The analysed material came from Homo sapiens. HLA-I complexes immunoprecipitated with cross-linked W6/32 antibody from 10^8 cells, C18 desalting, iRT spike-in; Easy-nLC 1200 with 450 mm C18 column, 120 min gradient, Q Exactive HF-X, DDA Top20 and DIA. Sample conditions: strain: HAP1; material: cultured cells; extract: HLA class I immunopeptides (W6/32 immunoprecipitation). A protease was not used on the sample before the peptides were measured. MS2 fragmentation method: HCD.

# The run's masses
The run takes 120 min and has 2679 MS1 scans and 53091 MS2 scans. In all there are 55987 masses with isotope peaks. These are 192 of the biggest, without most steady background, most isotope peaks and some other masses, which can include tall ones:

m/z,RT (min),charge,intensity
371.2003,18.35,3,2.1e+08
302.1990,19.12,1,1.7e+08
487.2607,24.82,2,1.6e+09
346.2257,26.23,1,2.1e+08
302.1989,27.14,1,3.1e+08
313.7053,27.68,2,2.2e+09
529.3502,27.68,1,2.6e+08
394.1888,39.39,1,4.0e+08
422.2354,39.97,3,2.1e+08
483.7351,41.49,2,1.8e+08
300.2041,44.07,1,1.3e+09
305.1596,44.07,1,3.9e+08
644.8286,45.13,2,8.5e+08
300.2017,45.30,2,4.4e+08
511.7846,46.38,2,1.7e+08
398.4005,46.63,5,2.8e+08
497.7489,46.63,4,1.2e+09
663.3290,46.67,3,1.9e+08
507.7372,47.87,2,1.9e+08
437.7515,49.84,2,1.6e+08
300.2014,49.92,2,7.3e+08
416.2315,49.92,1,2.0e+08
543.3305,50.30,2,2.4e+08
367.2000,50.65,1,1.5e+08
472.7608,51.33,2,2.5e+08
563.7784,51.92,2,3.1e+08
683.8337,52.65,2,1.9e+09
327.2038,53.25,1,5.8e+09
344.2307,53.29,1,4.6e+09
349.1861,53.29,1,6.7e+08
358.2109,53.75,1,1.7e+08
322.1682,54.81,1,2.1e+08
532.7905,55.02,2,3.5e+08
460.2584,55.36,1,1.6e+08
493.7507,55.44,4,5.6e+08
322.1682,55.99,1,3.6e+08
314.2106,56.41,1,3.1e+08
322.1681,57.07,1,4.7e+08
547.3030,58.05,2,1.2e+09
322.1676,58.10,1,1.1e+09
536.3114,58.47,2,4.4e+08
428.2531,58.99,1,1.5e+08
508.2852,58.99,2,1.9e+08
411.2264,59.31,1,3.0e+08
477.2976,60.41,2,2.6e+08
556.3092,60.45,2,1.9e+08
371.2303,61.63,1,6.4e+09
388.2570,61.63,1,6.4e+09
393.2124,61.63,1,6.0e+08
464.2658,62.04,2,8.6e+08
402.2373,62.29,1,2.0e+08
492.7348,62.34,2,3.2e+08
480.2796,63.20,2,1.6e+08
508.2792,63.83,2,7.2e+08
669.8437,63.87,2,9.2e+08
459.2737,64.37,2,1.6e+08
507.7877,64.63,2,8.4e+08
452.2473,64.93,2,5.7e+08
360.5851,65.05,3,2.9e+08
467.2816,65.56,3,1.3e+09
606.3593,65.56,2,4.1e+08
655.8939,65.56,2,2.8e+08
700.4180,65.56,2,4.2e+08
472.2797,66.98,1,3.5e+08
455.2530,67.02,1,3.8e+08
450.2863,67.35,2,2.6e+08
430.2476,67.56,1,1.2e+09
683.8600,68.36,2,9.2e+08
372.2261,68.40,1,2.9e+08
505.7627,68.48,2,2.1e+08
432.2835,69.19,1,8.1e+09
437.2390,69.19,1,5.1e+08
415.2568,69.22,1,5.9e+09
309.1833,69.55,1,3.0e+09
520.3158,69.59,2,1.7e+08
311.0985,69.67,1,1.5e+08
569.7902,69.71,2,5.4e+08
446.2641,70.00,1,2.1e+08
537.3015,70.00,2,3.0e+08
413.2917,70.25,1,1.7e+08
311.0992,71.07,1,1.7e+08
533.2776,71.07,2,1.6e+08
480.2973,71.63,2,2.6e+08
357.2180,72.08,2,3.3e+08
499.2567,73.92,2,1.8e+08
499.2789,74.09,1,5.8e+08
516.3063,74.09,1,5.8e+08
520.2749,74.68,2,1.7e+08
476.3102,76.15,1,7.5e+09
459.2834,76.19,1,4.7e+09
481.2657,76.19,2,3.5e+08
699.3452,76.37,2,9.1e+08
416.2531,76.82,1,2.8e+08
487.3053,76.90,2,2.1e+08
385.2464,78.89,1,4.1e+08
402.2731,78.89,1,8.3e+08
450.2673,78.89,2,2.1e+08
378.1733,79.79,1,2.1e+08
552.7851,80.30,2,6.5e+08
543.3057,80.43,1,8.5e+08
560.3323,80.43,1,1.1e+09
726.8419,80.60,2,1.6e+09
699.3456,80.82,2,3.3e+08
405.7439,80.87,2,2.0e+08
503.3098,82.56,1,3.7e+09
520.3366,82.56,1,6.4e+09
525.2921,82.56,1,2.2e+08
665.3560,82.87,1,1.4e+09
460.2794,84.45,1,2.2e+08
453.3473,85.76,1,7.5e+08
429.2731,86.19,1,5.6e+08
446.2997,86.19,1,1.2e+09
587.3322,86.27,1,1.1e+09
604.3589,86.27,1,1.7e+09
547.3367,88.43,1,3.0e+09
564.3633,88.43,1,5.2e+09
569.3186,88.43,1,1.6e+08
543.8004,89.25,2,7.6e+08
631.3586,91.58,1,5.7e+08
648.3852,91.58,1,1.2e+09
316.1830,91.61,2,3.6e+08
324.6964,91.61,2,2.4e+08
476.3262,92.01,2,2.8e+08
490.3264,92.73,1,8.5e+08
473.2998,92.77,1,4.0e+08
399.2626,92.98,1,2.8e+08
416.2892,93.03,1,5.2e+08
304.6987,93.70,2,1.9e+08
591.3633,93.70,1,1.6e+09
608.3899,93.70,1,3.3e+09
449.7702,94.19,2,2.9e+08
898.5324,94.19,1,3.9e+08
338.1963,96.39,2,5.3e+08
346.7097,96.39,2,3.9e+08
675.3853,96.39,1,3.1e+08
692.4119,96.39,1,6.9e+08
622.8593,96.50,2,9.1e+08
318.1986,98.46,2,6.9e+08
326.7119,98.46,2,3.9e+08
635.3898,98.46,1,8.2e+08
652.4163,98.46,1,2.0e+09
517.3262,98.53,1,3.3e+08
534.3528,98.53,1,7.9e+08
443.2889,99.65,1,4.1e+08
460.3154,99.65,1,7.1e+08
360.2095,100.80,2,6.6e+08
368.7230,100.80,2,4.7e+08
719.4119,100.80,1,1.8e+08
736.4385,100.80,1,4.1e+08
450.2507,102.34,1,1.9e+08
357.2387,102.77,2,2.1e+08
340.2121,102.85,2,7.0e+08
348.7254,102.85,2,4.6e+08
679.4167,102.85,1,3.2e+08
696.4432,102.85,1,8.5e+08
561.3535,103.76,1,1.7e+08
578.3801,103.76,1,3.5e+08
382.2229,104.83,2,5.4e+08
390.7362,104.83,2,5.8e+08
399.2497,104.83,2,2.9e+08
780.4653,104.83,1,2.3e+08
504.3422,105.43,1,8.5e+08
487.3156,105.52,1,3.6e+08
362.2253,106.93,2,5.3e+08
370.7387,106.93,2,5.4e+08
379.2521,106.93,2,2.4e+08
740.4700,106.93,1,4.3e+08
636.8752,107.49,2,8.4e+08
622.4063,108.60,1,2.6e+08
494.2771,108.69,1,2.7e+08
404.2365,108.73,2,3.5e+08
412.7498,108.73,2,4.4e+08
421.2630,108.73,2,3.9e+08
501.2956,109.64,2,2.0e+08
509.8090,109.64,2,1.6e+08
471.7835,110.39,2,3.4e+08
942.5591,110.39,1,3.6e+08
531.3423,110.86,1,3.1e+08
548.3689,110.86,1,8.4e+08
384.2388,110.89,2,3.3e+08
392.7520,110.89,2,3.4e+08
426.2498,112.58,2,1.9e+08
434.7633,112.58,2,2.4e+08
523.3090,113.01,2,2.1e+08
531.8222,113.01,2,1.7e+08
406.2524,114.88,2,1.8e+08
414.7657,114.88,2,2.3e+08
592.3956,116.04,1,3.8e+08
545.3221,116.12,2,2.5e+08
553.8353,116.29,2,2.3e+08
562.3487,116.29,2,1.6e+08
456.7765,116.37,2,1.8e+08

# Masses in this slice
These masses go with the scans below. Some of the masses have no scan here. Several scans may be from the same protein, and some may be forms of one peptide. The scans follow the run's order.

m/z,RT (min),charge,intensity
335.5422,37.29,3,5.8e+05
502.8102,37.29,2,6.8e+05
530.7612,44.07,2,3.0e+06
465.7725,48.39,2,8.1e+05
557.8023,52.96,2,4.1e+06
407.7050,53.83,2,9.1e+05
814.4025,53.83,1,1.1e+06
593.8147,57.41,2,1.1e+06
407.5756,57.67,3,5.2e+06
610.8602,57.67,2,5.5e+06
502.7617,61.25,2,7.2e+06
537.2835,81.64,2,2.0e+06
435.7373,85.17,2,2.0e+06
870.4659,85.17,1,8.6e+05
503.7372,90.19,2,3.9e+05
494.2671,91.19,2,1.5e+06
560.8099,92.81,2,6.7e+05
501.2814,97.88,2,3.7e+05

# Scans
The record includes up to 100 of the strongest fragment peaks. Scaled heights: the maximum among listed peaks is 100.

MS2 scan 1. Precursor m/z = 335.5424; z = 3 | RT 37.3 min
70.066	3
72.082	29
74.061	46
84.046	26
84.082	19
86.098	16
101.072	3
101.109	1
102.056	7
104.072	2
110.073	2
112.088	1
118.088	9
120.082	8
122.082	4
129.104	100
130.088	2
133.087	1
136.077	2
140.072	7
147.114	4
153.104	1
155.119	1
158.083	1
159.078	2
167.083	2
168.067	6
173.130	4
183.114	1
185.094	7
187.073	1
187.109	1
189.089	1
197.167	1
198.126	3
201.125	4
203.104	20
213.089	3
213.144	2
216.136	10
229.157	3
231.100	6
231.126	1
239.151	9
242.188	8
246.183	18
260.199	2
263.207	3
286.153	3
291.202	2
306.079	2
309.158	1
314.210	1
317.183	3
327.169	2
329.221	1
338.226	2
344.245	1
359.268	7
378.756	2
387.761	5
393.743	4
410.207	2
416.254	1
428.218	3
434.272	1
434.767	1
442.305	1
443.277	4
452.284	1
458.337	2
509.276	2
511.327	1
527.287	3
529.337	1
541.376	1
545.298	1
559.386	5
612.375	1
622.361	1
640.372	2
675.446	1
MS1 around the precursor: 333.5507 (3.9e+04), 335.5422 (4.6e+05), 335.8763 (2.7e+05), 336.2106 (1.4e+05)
Peak annotations: 118.088 (y1 +V), 246.183 (y2 +K), 359.268 (y3 +I), 458.337 (y4 +V), 559.386 (y5 +T), 344.245 (y6^2 +K), 387.761 (y7^2 +S), 452.284 (y8^2 +E), 231.100 (b2 +TE), 229.157 (y2-17), 541.376 (y5-18), 378.756 (y7-18^2), 443.277 (y8-18^2), 213.089 (b2-18), 428.218 (b4-18), 74.061 (a1), 203.104 (a2), 314.210 (internal TVI), 317.183 (internal SKT), 329.221 (internal KTV), 416.254 (internal SKTV), 442.305 (internal KTVI), 72.082 (immonium V), 84.046 (immonium E-18), 84.082 (immonium K-17), 86.098 (immonium L/I), 101.109 (immonium K), 102.056 (immonium E)
Call: TESKTVIKV
Estimated probability: 99%

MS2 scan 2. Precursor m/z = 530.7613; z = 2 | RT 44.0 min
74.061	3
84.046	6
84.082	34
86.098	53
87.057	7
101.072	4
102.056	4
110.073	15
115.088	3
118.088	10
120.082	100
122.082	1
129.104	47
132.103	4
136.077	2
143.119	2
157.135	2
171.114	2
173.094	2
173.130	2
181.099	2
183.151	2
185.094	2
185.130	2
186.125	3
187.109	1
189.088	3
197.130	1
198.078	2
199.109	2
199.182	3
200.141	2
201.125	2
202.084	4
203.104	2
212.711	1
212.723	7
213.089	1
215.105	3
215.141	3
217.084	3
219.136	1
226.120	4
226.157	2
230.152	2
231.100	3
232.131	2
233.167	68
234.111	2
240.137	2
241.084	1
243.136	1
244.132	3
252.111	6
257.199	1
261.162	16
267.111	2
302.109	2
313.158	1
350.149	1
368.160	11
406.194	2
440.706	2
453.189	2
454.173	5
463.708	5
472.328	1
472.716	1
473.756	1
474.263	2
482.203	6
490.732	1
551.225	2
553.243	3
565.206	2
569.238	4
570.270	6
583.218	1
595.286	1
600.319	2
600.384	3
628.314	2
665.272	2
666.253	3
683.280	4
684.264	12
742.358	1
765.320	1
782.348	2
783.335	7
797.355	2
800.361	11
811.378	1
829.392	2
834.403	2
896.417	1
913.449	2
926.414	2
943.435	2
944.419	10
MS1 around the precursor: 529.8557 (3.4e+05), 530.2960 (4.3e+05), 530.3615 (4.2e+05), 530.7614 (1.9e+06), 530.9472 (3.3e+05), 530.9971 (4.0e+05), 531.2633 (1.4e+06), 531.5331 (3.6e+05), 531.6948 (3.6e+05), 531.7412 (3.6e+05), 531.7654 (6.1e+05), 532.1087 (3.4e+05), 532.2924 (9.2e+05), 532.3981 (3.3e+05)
Peak annotations: 118.088 (y1 +V), 232.131 (y2 +N), 570.270 (y5 +HNS), 800.361 (y7 +TE), 913.449 (y8 +L), 261.162 (b2 +FL), 628.314 (b5 +TEH), 742.358 (b6 +N), 829.392 (b7 +S), 943.435 (b8 +N), 215.105 (y2-17), 553.243 (y5-17), 782.348 (y7-18), 783.335 (y7-17), 896.417 (y8-17), 811.378 (b7-18), 406.194 (b7-18^2), 926.414 (b8-17), 463.708 (b8-17^2), 233.167 (a2), 600.319 (a5), 197.130 (internal LT-18), 202.084 (internal NS), 203.104 (internal TE-28), 213.089 (internal TE-18), 215.141 (internal LT), 231.100 (internal TE), 252.111 (internal HN), 267.111 (internal EH), 350.149 (internal TEH-18), 368.160 (internal TEH), 453.189 (internal HNSN), 482.203 (internal TEHN), 74.061 (immonium T), 84.046 (immonium E-18), 86.098 (immonium L/I), 87.057 (immonium N), 102.056 (immonium E), 110.073 (immonium H), 120.082 (immonium F)
Call: FLTEHNSNV
Estimated probability: 99%

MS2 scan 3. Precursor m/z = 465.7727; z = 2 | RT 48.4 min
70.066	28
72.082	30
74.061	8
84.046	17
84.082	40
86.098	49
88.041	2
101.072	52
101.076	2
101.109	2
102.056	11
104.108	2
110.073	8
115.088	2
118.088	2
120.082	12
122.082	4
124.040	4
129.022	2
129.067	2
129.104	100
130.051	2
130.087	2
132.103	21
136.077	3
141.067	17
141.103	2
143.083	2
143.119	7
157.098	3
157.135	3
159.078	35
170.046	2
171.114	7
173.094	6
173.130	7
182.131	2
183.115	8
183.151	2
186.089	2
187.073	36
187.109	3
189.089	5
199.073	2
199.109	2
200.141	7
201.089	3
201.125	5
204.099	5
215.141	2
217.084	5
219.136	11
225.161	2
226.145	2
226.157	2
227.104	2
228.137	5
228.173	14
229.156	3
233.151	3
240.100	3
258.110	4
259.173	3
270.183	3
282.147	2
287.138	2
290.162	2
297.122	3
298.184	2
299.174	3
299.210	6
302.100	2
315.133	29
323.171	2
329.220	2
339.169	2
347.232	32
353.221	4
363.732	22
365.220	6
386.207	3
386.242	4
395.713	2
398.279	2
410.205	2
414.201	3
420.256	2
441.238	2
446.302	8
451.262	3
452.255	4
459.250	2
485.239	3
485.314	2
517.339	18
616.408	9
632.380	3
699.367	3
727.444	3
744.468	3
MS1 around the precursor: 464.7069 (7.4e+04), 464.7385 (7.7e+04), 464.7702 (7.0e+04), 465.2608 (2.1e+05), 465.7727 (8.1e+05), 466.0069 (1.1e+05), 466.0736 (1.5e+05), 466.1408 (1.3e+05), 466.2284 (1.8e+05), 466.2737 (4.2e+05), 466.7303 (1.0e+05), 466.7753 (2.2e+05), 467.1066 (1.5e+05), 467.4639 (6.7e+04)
Peak annotations: 132.103 (y1 +L), 219.136 (y2 +S), 347.232 (y3 +K), 446.302 (y4 +V), 517.339 (y5 +A), 259.173 (y5^2), 616.408 (y6 +V), 744.468 (y7 +Q), 187.073 (b2 +GE), 315.133 (b3 +Q), 414.201 (b4 +V), 485.239 (b5 +A), 201.125 (y2-18), 329.220 (y3-18), 215.141 (y4-17^2), 727.444 (y7-17), 363.732 (y7-18^2), 297.122 (b3-18), 159.078 (a2), 287.138 (a3), 386.207 (a4), 270.183 (internal VAV), 299.174 (internal QVA), 299.210 (internal AVK), 386.242 (internal AVKS), 398.279 (internal VAVK), 72.082 (immonium V), 84.046 (immonium E-18), 84.082 (immonium K-17), 86.098 (immonium L/I), 101.072 (immonium Q), 101.109 (immonium K), 102.056 (immonium E)
Call: GEQVAVKSL
Estimated probability: 99%

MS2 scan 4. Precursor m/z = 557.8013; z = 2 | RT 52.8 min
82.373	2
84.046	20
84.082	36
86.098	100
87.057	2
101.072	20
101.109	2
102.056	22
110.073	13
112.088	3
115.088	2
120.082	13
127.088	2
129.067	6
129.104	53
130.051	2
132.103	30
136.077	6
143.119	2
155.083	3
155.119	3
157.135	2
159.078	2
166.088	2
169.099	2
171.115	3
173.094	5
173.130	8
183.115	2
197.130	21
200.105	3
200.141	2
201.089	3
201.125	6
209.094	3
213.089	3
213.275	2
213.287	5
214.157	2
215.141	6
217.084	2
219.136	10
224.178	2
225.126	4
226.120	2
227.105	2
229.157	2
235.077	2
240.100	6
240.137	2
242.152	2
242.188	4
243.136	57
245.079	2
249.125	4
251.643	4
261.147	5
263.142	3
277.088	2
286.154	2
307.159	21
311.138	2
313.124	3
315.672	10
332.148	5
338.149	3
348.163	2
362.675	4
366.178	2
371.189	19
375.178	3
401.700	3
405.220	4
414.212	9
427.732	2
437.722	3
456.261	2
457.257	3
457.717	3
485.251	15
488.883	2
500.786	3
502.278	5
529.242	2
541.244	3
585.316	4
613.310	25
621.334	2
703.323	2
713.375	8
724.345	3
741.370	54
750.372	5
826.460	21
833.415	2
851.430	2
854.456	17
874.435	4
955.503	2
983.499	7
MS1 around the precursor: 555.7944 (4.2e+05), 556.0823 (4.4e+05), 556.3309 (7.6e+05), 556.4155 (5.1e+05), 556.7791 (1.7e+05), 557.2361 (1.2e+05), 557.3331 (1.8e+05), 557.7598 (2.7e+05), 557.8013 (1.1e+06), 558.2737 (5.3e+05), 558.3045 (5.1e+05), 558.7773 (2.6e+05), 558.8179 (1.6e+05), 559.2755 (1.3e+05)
Peak annotations: 132.103 (y1 +L), 261.147 (y2 +E), 286.154 (b2 +RE), 414.212 (b3 +Q), 485.251 (b4 +A), 613.310 (b5 +Q), 307.159 (b5^2), 741.370 (b6 +Q), 371.189 (b6^2), 854.456 (b7 +I), 427.732 (b7^2), 983.499 (b8 +E), 243.136 (y2-18), 724.345 (b6-17), 362.675 (b6-17^2), 457.257 (a4), 585.316 (a5), 713.375 (a6), 826.460 (a7), 955.503 (a8), 200.105 (internal QA), 214.157 (internal QI-28), 242.152 (internal QI), 84.046 (immonium E-18), 86.098 (immonium L/I), 101.072 (immonium Q), 102.056 (immonium E), 112.088 (immonium R-17)
Call: REQAQQIEL
Estimated probability: 99%

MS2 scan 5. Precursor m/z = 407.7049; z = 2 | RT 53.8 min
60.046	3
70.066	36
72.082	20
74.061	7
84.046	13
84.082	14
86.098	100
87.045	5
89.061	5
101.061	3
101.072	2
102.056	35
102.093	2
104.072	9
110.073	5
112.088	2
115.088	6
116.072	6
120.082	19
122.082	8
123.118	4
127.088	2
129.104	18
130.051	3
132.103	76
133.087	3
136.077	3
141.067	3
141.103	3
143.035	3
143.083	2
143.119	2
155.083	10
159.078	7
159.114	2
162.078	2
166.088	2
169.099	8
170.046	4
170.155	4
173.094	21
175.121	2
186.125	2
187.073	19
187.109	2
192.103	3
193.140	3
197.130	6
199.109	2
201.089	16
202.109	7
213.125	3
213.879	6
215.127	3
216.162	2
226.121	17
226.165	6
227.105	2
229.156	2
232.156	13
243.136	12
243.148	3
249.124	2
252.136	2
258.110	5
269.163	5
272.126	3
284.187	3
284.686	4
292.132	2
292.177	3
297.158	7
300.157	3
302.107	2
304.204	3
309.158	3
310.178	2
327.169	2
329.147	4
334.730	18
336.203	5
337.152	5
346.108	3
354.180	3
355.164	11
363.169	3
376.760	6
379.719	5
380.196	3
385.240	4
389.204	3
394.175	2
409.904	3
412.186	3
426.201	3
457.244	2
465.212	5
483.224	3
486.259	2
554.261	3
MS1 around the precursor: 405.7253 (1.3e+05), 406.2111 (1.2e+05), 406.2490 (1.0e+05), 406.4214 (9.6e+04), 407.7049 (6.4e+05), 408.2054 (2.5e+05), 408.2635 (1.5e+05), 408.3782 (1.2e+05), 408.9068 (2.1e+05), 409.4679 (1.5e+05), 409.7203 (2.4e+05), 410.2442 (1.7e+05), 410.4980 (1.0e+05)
Peak annotations: 132.103 (y1 +L), 389.204 (y4 +AGE), 486.259 (y5 +P), 201.089 (b2 +AE), 272.126 (b3 +A), 329.147 (b4 +G), 426.201 (b5 +P), 554.261 (b7 +AG), 243.136 (y2-18), 300.157 (y3-18), 173.094 (a2), 226.121 (internal AGP), 258.110 (internal EAG), 297.158 (internal AGPA), 355.164 (internal EAGP), 70.066 (immonium P), 84.046 (immonium E-18), 86.098 (immonium L/I), 102.056 (immonium E)
Call: AEAGPAGEL
Estimated probability: 98%

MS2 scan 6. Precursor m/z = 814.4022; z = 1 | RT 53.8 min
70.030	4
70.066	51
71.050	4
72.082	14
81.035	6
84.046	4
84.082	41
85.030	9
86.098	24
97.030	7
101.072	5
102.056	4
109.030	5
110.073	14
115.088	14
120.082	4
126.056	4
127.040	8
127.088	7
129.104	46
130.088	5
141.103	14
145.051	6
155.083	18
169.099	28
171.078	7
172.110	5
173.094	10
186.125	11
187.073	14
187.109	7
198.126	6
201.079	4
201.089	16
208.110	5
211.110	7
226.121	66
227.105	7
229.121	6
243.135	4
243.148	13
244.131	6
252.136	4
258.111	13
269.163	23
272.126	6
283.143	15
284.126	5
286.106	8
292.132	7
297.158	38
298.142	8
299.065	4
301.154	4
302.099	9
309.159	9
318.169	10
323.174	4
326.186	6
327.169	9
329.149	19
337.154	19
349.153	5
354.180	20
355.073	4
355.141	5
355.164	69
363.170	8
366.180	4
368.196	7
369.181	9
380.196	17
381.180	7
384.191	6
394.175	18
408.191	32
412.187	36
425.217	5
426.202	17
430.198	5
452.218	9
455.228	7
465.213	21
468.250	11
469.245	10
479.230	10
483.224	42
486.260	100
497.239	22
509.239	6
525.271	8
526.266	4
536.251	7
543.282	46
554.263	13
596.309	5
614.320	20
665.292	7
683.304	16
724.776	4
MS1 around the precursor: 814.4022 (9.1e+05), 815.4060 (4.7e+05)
Same neutral mass as scan 5, at another charge and at about the same time. The peaks in common include scan 5's b2, b3, b4, b5, b7 and y5.
Peak annotations: 318.169 (y3 +GEL), 486.260 (y5 +PA), 543.282 (y6 +G), 614.320 (y7 +A), 201.089 (b2 +AE), 272.126 (b3 +A), 329.149 (b4 +G), 426.202 (b5 +P), 497.239 (b6 +A), 554.263 (b7 +G), 683.304 (b8 +E), 243.135 (y2-18), 468.250 (y5-18), 525.271 (y6-18), 596.309 (y7-18), 408.191 (b5-18), 479.230 (b6-18), 536.251 (b7-18), 665.292 (b8-18), 173.094 (a2), 244.131 (a3), 301.154 (a4), 469.245 (a6), 526.266 (a7), 226.121 (internal AGP), 258.111 (internal EAG), 283.143 (internal GPAG), 297.158 (internal AGPA), 355.164 (internal EAGP), 70.066 (immonium P), 84.046 (immonium E-18), 86.098 (immonium L/I), 102.056 (immonium E)
Call: AEAGPAGEL
Estimated probability: 99%

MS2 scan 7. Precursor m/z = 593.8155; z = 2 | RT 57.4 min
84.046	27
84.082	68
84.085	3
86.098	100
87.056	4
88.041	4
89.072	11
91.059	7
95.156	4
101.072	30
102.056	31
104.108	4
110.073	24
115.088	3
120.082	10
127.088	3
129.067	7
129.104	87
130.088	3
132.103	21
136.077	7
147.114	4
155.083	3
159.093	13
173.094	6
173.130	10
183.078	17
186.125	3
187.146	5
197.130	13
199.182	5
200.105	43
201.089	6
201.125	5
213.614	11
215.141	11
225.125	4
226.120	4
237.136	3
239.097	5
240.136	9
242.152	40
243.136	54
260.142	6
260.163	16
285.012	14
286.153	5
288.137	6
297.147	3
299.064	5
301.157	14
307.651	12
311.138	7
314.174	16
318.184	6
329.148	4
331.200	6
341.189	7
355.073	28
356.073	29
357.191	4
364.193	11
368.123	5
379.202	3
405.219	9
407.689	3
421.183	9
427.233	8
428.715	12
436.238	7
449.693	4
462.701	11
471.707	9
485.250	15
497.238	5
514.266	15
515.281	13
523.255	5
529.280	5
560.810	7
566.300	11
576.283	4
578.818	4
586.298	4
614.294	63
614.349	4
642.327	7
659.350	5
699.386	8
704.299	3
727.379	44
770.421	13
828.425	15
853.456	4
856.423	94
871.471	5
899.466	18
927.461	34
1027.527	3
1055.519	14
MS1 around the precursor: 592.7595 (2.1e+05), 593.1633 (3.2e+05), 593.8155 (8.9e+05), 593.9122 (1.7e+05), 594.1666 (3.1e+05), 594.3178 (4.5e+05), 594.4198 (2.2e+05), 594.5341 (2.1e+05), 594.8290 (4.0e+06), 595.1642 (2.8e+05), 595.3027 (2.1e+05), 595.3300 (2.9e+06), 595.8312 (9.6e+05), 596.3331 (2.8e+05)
Peak annotations: 132.103 (y1 +L), 260.163 (y2 +Q), 331.200 (y3 +A), 286.153 (b2 +RE), 357.191 (b3 +A), 485.250 (b4 +Q), 614.294 (b5 +E), 307.651 (b5^2), 727.379 (b6 +L), 364.193 (b6^2), 856.423 (b7 +E), 428.715 (b7^2), 927.461 (b8 +A), 1055.519 (b9 +Q), 242.152 (y2-18), 243.136 (y2-17), 314.174 (y3-17), 586.298 (a5), 699.386 (a6), 828.425 (a7), 899.466 (a8), 1027.527 (a9), 311.138 (internal EAQ-18), 329.148 (internal EAQ), 84.046 (immonium E-18), 86.098 (immonium L/I), 101.072 (immonium Q), 102.056 (immonium E)
Call: REAQELEAQL
Estimated probability: 99%

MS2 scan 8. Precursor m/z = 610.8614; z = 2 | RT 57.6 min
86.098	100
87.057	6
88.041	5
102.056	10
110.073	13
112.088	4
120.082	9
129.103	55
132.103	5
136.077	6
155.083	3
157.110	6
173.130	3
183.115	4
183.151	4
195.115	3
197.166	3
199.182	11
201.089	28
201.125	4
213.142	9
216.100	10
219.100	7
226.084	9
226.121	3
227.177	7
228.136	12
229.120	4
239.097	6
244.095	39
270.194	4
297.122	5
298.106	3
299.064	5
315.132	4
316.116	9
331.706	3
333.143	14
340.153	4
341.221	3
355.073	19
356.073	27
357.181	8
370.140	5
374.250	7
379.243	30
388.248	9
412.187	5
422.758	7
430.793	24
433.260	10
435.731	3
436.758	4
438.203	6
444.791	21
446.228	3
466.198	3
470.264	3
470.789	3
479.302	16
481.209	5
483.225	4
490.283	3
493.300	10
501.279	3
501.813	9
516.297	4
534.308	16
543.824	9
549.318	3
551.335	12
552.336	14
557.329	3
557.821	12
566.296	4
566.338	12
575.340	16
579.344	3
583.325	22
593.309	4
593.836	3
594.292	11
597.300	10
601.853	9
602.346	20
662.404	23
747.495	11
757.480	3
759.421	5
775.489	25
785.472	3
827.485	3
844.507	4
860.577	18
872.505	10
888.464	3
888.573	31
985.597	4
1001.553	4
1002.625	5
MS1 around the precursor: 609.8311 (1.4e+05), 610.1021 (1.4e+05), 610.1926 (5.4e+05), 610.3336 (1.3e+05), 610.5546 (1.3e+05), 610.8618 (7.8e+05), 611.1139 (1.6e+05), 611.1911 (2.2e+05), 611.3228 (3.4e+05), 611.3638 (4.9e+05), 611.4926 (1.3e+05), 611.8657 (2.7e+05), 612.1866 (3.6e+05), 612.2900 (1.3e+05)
Peak annotations: 219.100 (y2 +EA), 333.143 (y3 +N), 446.228 (y4 +L), 270.194 (b2 +RL), 433.260 (b3 +Y), 534.308 (b4 +T), 662.404 (b5 +K), 331.706 (b5^2), 775.489 (b6 +L), 388.248 (b6^2), 888.573 (b7 +L), 444.791 (b7^2), 1002.625 (b8 +N), 501.813 (b8^2), 566.338 (b9^2 +E), 201.089 (y2-18), 315.132 (y3-18), 316.116 (y3-17), 516.297 (b4-18), 757.480 (b6-18), 379.243 (b6-18^2), 985.597 (b8-17), 493.300 (b8-17^2), 557.329 (b9-18^2), 557.821 (b9-17^2), 747.495 (a6), 860.577 (a7), 601.853 (precursor-18^2), 602.346 (precursor-17^2), 199.182 (internal LL-28), 216.100 (internal NE-28), 226.084 (internal NE-18), 227.177 (internal LL), 228.136 (internal LN), 244.095 (internal NE), 341.221 (internal LLN), 357.181 (internal LNE), 470.264 (internal LLNE), 86.098 (immonium L/I), 87.057 (immonium N), 102.056 (immonium E), 112.088 (immonium R-17), 136.077 (immonium Y)
Call: RLYTKLLNEA
Estimated probability: 99%

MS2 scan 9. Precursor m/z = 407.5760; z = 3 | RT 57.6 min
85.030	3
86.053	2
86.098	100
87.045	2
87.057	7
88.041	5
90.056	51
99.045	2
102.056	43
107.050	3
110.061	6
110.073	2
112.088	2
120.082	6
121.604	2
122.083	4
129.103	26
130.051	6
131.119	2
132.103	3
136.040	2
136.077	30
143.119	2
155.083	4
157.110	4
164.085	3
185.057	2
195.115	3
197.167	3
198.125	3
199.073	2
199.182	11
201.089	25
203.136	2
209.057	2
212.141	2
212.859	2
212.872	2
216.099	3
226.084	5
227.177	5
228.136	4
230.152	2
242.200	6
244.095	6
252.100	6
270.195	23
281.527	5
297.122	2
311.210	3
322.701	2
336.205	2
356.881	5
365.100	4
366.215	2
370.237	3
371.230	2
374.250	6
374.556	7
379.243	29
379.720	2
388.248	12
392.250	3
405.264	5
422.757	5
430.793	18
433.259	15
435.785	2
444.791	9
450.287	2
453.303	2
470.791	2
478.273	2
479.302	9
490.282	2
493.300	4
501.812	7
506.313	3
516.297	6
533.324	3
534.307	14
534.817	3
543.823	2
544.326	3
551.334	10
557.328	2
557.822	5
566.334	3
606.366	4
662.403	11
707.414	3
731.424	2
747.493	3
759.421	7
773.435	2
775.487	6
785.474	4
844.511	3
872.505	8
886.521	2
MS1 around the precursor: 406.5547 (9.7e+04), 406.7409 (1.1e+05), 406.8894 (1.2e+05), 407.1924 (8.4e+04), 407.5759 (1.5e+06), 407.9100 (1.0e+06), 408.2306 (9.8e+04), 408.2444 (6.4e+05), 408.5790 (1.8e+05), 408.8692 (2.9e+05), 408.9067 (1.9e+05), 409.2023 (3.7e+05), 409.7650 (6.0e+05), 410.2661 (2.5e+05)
Same neutral mass as scan 8, at another charge and at about the same time. Shared peaks include scan 8's b3, b4, b5, b6, b6^2, b7^2, b8^2 and b9^2.
Peak annotations: 90.056 (y1 +A), 270.195 (b2 +RL), 433.259 (b3 +Y), 534.307 (b4 +T), 662.403 (b5 +K), 775.487 (b6 +L), 388.248 (b6^2), 444.791 (b7^2 +L), 501.812 (b8^2 +N), 566.334 (b9^2 +E), 201.089 (y2-18), 516.297 (b4-18), 322.701 (b5-18^2), 379.243 (b6-18^2), 435.785 (b7-18^2), 493.300 (b8-17^2), 557.328 (b9-18^2), 557.822 (b9-17^2), 242.200 (a2), 405.264 (a3), 506.313 (a4), 747.493 (a6), 199.182 (internal LL-28), 212.141 (internal TK-18), 216.099 (internal NE-28), 226.084 (internal NE-18), 227.177 (internal LL), 228.136 (internal LN), 230.152 (internal TK), 244.095 (internal NE), 86.098 (immonium L/I), 87.057 (immonium N), 102.056 (immonium E), 112.088 (immonium R-17), 136.077 (immonium Y)
Call: RLYTKLLNEA
Estimated probability: 99%

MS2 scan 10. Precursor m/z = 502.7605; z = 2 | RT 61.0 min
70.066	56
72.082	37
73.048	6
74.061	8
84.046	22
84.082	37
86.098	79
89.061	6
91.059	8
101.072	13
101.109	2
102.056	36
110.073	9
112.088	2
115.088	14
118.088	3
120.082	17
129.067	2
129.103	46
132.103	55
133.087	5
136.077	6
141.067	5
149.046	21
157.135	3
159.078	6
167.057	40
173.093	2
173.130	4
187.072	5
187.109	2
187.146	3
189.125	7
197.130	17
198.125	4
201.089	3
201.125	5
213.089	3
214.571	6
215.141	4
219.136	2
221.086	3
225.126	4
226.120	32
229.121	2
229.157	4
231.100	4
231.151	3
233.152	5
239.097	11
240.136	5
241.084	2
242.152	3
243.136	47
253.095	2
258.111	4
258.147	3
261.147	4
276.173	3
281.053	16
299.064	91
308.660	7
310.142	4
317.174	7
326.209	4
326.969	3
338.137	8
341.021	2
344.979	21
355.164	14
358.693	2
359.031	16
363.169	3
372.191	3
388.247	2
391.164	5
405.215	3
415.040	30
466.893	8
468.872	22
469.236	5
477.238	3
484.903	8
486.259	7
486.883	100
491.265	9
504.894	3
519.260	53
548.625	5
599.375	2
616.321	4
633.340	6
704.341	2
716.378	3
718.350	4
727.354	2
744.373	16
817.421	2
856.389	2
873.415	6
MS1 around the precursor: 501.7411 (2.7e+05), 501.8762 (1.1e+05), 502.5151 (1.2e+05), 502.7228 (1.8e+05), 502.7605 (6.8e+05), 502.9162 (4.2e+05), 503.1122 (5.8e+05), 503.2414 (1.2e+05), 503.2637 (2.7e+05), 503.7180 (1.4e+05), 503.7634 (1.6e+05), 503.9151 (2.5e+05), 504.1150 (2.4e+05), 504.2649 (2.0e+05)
Peak annotations: 132.103 (y1 +L), 261.147 (y2 +E), 486.259 (y4 +PQ), 258.147 (b2 +KE), 372.191 (b4 +GG), 519.260 (b5 +F), 308.660 (b6^2 +P), 744.373 (b7 +Q), 873.415 (b8 +E), 243.136 (y2-18), 469.236 (y4-17), 240.136 (b2-18), 355.164 (b4-17), 727.354 (b7-17), 856.389 (b8-17), 101.109 (a1), 491.265 (a5), 716.378 (a7), 391.164 (internal EGGF), 70.066 (immonium P), 84.046 (immonium E-18), 84.082 (immonium K-17), 86.098 (immonium L/I), 101.072 (immonium Q), 102.056 (immonium E), 120.082 (immonium F)
Call: KEGGFPQEL
Estimated probability: 99%

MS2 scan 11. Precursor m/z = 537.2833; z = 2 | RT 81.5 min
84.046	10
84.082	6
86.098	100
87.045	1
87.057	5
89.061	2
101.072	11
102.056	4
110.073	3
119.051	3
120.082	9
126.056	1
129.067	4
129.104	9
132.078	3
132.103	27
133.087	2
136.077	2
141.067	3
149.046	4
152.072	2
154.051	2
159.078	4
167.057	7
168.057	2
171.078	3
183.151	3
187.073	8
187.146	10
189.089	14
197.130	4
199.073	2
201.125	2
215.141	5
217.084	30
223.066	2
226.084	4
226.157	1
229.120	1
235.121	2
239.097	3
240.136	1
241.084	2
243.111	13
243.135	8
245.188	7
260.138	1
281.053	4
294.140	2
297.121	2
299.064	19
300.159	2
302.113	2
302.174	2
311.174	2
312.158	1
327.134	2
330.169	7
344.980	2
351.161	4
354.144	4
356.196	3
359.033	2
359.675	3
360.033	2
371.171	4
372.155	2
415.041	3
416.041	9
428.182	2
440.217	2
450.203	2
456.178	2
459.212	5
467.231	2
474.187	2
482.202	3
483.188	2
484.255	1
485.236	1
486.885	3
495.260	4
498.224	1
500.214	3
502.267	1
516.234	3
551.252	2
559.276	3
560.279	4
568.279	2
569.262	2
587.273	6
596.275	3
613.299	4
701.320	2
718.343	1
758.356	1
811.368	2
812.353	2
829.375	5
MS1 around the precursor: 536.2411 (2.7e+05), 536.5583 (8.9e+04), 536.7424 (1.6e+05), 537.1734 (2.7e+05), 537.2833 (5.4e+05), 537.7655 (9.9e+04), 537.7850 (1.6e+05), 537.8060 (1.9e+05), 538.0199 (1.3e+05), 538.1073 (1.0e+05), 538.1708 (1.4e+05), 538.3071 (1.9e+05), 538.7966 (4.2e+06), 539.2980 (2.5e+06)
Peak annotations: 132.103 (y1 +L), 245.188 (y2 +L), 217.084 (b2 +SE), 330.169 (b3 +I), 459.212 (b4 +E), 516.234 (b5 +G), 587.273 (b6 +A), 701.320 (b7 +N), 829.375 (b8 +Q), 199.073 (b2-18), 312.158 (b3-18), 498.224 (b5-18), 569.262 (b6-18), 811.368 (b8-18), 812.353 (b8-17), 189.089 (a2), 302.174 (a3), 559.276 (a6), 129.067 (internal GA), 159.078 (internal EG-28), 187.073 (internal EG), 215.141 (internal EI-28), 243.111 (internal NQ), 243.135 (internal EI), 300.159 (internal IEG), 356.196 (internal NQL), 371.171 (internal GANQ), 372.155 (internal EGAN), 84.046 (immonium E-18), 86.098 (immonium L/I), 87.057 (immonium N), 101.072 (immonium Q), 102.056 (immonium E)
Call: SEIEGANQLL
Estimated probability: 99%

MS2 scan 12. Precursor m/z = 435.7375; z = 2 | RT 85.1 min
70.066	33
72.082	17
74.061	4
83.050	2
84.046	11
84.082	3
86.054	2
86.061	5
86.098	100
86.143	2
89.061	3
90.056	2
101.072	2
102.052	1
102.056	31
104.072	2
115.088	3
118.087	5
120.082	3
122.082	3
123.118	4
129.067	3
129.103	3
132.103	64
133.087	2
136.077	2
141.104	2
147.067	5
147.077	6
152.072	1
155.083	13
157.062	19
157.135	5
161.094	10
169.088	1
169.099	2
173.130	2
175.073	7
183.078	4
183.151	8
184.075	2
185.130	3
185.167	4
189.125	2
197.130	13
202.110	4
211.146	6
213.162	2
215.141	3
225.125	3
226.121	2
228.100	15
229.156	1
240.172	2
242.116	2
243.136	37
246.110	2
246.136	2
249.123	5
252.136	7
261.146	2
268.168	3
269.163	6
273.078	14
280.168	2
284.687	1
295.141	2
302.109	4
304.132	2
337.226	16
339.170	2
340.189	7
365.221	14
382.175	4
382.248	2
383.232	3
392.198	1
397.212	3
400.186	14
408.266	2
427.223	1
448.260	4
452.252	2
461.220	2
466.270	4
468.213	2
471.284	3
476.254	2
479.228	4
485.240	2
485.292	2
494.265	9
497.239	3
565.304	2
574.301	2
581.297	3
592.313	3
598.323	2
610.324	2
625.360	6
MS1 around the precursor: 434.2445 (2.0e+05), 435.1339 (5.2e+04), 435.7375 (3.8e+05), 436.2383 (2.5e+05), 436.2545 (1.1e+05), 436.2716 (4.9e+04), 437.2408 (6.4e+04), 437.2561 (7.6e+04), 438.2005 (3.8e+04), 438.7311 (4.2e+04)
Peak annotations: 132.103 (y1 +L), 261.146 (y2 +E), 471.284 (y4 +PL), 625.360 (y6 +PG), 175.073 (b2 +SS), 246.110 (b3 +A), 400.186 (b5 +PG), 497.239 (b6 +P), 610.324 (b7 +L), 243.136 (y2-18), 157.062 (b2-18), 228.100 (b3-18), 382.175 (b5-18), 479.228 (b6-18), 592.313 (b7-18), 147.077 (a2), 427.223 (precursor-17^2), 141.104 (internal AP-28), 155.083 (internal PG), 169.099 (internal AP), 183.151 (internal PL-28), 211.146 (internal PL), 226.121 (internal APG), 252.136 (internal PGP), 268.168 (internal GPL), 340.189 (internal PLE), 365.221 (internal PGPL), 397.212 (internal GPLE), 494.265 (internal PGPLE), 70.066 (immonium P), 84.046 (immonium E-18), 86.098 (immonium L/I), 102.056 (immonium E)
Call: SSAPGPLEL
Estimated probability: 99%

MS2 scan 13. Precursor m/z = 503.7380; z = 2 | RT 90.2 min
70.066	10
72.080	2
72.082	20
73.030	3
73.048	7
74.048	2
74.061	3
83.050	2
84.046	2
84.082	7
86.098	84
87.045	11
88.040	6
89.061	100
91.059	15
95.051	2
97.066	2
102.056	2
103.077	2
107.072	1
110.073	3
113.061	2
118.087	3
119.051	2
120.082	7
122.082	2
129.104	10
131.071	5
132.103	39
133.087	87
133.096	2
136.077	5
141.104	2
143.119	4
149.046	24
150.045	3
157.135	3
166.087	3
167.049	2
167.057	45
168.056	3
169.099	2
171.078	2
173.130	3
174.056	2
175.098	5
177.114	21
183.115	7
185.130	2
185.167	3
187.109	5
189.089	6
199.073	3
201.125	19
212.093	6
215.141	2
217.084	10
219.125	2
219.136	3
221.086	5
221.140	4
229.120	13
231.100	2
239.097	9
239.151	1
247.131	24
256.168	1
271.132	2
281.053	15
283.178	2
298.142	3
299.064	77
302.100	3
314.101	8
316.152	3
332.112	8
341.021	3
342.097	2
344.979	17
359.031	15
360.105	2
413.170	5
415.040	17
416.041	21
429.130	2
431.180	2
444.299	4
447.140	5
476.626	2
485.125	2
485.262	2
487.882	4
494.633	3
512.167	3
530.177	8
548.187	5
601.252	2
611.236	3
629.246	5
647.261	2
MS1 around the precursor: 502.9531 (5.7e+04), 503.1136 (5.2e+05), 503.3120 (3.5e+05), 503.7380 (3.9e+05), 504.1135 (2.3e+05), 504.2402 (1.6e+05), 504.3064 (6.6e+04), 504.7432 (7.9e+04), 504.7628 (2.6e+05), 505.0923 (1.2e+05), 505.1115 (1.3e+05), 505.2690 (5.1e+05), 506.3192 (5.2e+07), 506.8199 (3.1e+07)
Peak annotations: 132.103 (y1 +L), 247.131 (y2 +D), 217.084 (b2 +SE), 332.112 (b3 +D), 447.140 (b4 +D), 548.187 (b5 +T), 647.261 (b6 +V), 229.120 (y2-18), 199.073 (b2-18), 314.101 (b3-18), 429.130 (b4-18), 530.177 (b5-18), 629.246 (b6-18), 189.089 (a2), 298.142 (internal DTV-18), 316.152 (internal DTV), 342.097 (internal EDD-18), 360.105 (internal EDD), 431.180 (internal DDTV), 72.080 (immonium V), 74.061 (immonium T), 84.046 (immonium E-18), 86.098 (immonium L/I), 88.040 (immonium D), 102.056 (immonium E)
Call: SEDDTVLDL
Estimated probability: 99%

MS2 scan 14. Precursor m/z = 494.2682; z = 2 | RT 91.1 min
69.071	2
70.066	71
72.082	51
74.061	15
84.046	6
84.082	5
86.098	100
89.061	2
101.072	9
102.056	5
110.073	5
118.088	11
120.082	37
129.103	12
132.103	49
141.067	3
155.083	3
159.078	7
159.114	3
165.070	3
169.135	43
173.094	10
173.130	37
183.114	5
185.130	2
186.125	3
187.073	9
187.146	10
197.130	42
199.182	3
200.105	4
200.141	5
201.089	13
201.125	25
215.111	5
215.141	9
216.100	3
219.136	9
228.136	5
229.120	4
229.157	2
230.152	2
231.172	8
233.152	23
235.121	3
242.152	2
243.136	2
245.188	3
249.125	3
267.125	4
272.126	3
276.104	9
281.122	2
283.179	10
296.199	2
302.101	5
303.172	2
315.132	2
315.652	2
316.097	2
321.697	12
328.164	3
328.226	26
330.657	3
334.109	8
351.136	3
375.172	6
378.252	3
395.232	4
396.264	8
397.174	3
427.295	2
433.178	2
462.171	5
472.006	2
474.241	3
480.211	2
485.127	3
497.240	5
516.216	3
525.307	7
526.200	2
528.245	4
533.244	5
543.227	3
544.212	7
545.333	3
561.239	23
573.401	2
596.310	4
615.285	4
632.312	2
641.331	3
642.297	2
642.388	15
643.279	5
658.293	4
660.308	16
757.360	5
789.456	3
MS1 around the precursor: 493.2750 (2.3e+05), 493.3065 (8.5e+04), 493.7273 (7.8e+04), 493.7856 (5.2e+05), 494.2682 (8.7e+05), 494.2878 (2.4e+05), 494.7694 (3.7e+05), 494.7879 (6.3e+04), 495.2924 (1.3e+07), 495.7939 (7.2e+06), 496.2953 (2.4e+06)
Peak annotations: 132.103 (y1 +L), 231.172 (y2 +V), 328.226 (y3 +P), 427.295 (y4 +V), 187.073 (b2 +GE), 334.109 (b3 +M[+15.9949]), 462.171 (b4 +Q), 561.239 (b5 +V), 660.308 (b6 +V), 757.360 (b7 +P), 316.097 (b3-18), 497.240 (b5-64), 543.227 (b5-18), 544.212 (b5-17), 596.310 (b6-64), 642.297 (b6-18), 643.279 (b6-17), 159.078 (a2), 533.244 (a5), 632.312 (a6), 169.135 (internal VP-28), 197.130 (internal VP), 200.141 (internal QV-28), 228.136 (internal QV), 276.104 (internal M[+15.9949]Q), 296.199 (internal VVP), 375.172 (internal M[+15.9949]QV), 474.241 (internal M[+15.9949]QVV), 70.066 (immonium P), 72.082 (immonium V), 84.046 (immonium E-18), 86.098 (immonium L/I), 101.072 (immonium Q), 102.056 (immonium E)
Call: GEM[+15.9949]QVVPVL
Estimated probability: 99%

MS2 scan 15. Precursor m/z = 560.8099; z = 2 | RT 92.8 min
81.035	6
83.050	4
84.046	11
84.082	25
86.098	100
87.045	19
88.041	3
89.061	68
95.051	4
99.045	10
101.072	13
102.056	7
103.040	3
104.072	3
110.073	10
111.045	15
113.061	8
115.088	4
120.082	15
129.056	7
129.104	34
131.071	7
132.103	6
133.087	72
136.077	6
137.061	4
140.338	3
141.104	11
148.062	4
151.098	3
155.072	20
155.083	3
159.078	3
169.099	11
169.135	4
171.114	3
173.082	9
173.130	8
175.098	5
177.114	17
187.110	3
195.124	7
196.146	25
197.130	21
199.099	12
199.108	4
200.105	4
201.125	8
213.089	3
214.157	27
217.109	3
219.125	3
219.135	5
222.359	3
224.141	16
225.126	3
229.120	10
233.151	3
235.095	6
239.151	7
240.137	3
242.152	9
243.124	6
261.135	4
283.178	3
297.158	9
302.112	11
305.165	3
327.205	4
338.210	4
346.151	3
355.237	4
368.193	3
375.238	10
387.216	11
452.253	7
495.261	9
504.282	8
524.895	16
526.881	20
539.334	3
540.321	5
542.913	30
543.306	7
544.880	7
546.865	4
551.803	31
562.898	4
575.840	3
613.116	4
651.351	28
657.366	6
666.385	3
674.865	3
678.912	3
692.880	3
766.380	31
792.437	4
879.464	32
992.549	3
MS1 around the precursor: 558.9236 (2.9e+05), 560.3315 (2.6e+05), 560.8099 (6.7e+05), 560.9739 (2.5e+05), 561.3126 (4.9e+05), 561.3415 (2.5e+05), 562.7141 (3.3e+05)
Peak annotations: 132.103 (y1 +L), 219.135 (y2 +S), 375.238 (y3 +R), 504.282 (y4 +E), 651.351 (y5 +F), 766.380 (y6 +D), 879.464 (y7 +L), 992.549 (y8 +L), 242.152 (b2 +QL), 355.237 (b3 +L), 495.261 (b8^2), 201.125 (y2-18), 224.141 (b2-18), 225.126 (b2-17), 338.210 (b3-17), 452.253 (b4-18), 101.072 (a1), 214.157 (a2), 551.803 (precursor-18^2), 84.046 (immonium E-18), 86.098 (immonium L/I), 88.041 (immonium D), 102.056 (immonium E), 120.082 (immonium F)
Call: QLLDFERSL
Estimated probability: 99%

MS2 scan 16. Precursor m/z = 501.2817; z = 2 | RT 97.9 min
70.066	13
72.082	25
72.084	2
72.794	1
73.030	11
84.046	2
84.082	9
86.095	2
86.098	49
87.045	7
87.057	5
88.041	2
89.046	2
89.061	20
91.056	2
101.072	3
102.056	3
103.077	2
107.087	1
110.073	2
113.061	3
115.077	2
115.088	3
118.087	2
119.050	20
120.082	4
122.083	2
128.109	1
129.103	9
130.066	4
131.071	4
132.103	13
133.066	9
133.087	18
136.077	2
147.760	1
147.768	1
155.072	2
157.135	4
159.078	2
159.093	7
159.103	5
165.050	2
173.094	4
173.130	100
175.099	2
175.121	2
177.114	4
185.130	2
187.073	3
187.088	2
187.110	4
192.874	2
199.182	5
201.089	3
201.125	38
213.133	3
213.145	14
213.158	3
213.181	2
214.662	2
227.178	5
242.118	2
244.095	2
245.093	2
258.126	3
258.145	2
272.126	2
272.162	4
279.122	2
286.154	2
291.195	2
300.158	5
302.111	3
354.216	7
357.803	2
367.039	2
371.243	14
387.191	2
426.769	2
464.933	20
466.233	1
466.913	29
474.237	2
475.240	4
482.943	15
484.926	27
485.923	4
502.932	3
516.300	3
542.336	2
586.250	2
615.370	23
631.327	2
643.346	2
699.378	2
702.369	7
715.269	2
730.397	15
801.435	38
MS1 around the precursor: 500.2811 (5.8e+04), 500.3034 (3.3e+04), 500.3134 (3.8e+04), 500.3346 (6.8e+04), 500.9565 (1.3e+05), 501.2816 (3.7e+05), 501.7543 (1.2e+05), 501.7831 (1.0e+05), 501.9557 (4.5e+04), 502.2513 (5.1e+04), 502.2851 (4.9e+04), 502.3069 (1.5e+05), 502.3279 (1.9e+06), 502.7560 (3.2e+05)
Peak annotations: 118.087 (y1 +V), 371.243 (y3 +PR), 615.370 (y5 +LM), 730.397 (y6 +D), 801.435 (y7 +A), 201.125 (b2 +SL), 272.162 (b3 +A), 387.191 (b4 +D), 354.216 (y3-17), 173.130 (a2), 157.135 (internal LA-28), 159.078 (internal AD-28), 185.130 (internal LA), 187.073 (internal AD), 300.158 (internal LAD), 70.066 (immonium P), 72.082 (immonium V), 86.098 (immonium L/I), 88.041 (immonium D)
Call: SLADLMPRV
Estimated probability: 99%

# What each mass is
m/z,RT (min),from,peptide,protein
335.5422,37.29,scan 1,TESKTVIKV,BPTF
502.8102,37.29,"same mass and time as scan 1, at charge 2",TESKTVIKV,BPTF
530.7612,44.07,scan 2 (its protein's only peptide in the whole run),FLTEHNSNV,BLTP1 (rests on one peptide)
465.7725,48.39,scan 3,GEQVAVKSL,JAK1
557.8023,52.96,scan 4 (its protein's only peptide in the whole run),REQAQQIEL,PITRM1 (rests on one peptide)
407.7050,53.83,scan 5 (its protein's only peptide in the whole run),AEAGPAGEL,FAM83H (rests on one peptide)
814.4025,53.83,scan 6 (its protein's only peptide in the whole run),AEAGPAGEL,FAM83H (rests on one peptide)
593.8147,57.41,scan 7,REAQELEAQL,PLEKHM2
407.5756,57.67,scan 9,RLYTKLLNEA,MYO10
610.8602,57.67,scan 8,RLYTKLLNEA,MYO10
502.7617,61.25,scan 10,KEGGFPQEL,MYO10
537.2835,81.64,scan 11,SEIEGANQLL,MDP1
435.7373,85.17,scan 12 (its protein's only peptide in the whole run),SSAPGPLEL,ARHGDIA (rests on one peptide)
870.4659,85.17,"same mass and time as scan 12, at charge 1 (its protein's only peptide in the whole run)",SSAPGPLEL,ARHGDIA (rests on one peptide)
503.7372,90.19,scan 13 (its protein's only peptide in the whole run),SEDDTVLDL,UBLCP1 (rests on one peptide)
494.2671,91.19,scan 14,GEM[+15.9949]QVVPVL,MTREX
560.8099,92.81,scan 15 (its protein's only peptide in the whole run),QLLDFERSL,DUSP9 (rests on one peptide)
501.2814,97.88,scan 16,SLADLMPRV,MTREX

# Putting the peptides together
- Scans 8, 9 and 10: 2 peptides of Unconventional myosin-X (MYO10, Q9HD67). These scans cover residues 1476-1485 and 1963-1971 of its 2058 residues.
- Scans 14 and 16: 2 peptides of Exosome RNA helicase MTR4 (MTREX, P42285). These scans cover residues 91-99 and 724-732 of its 1042 residues.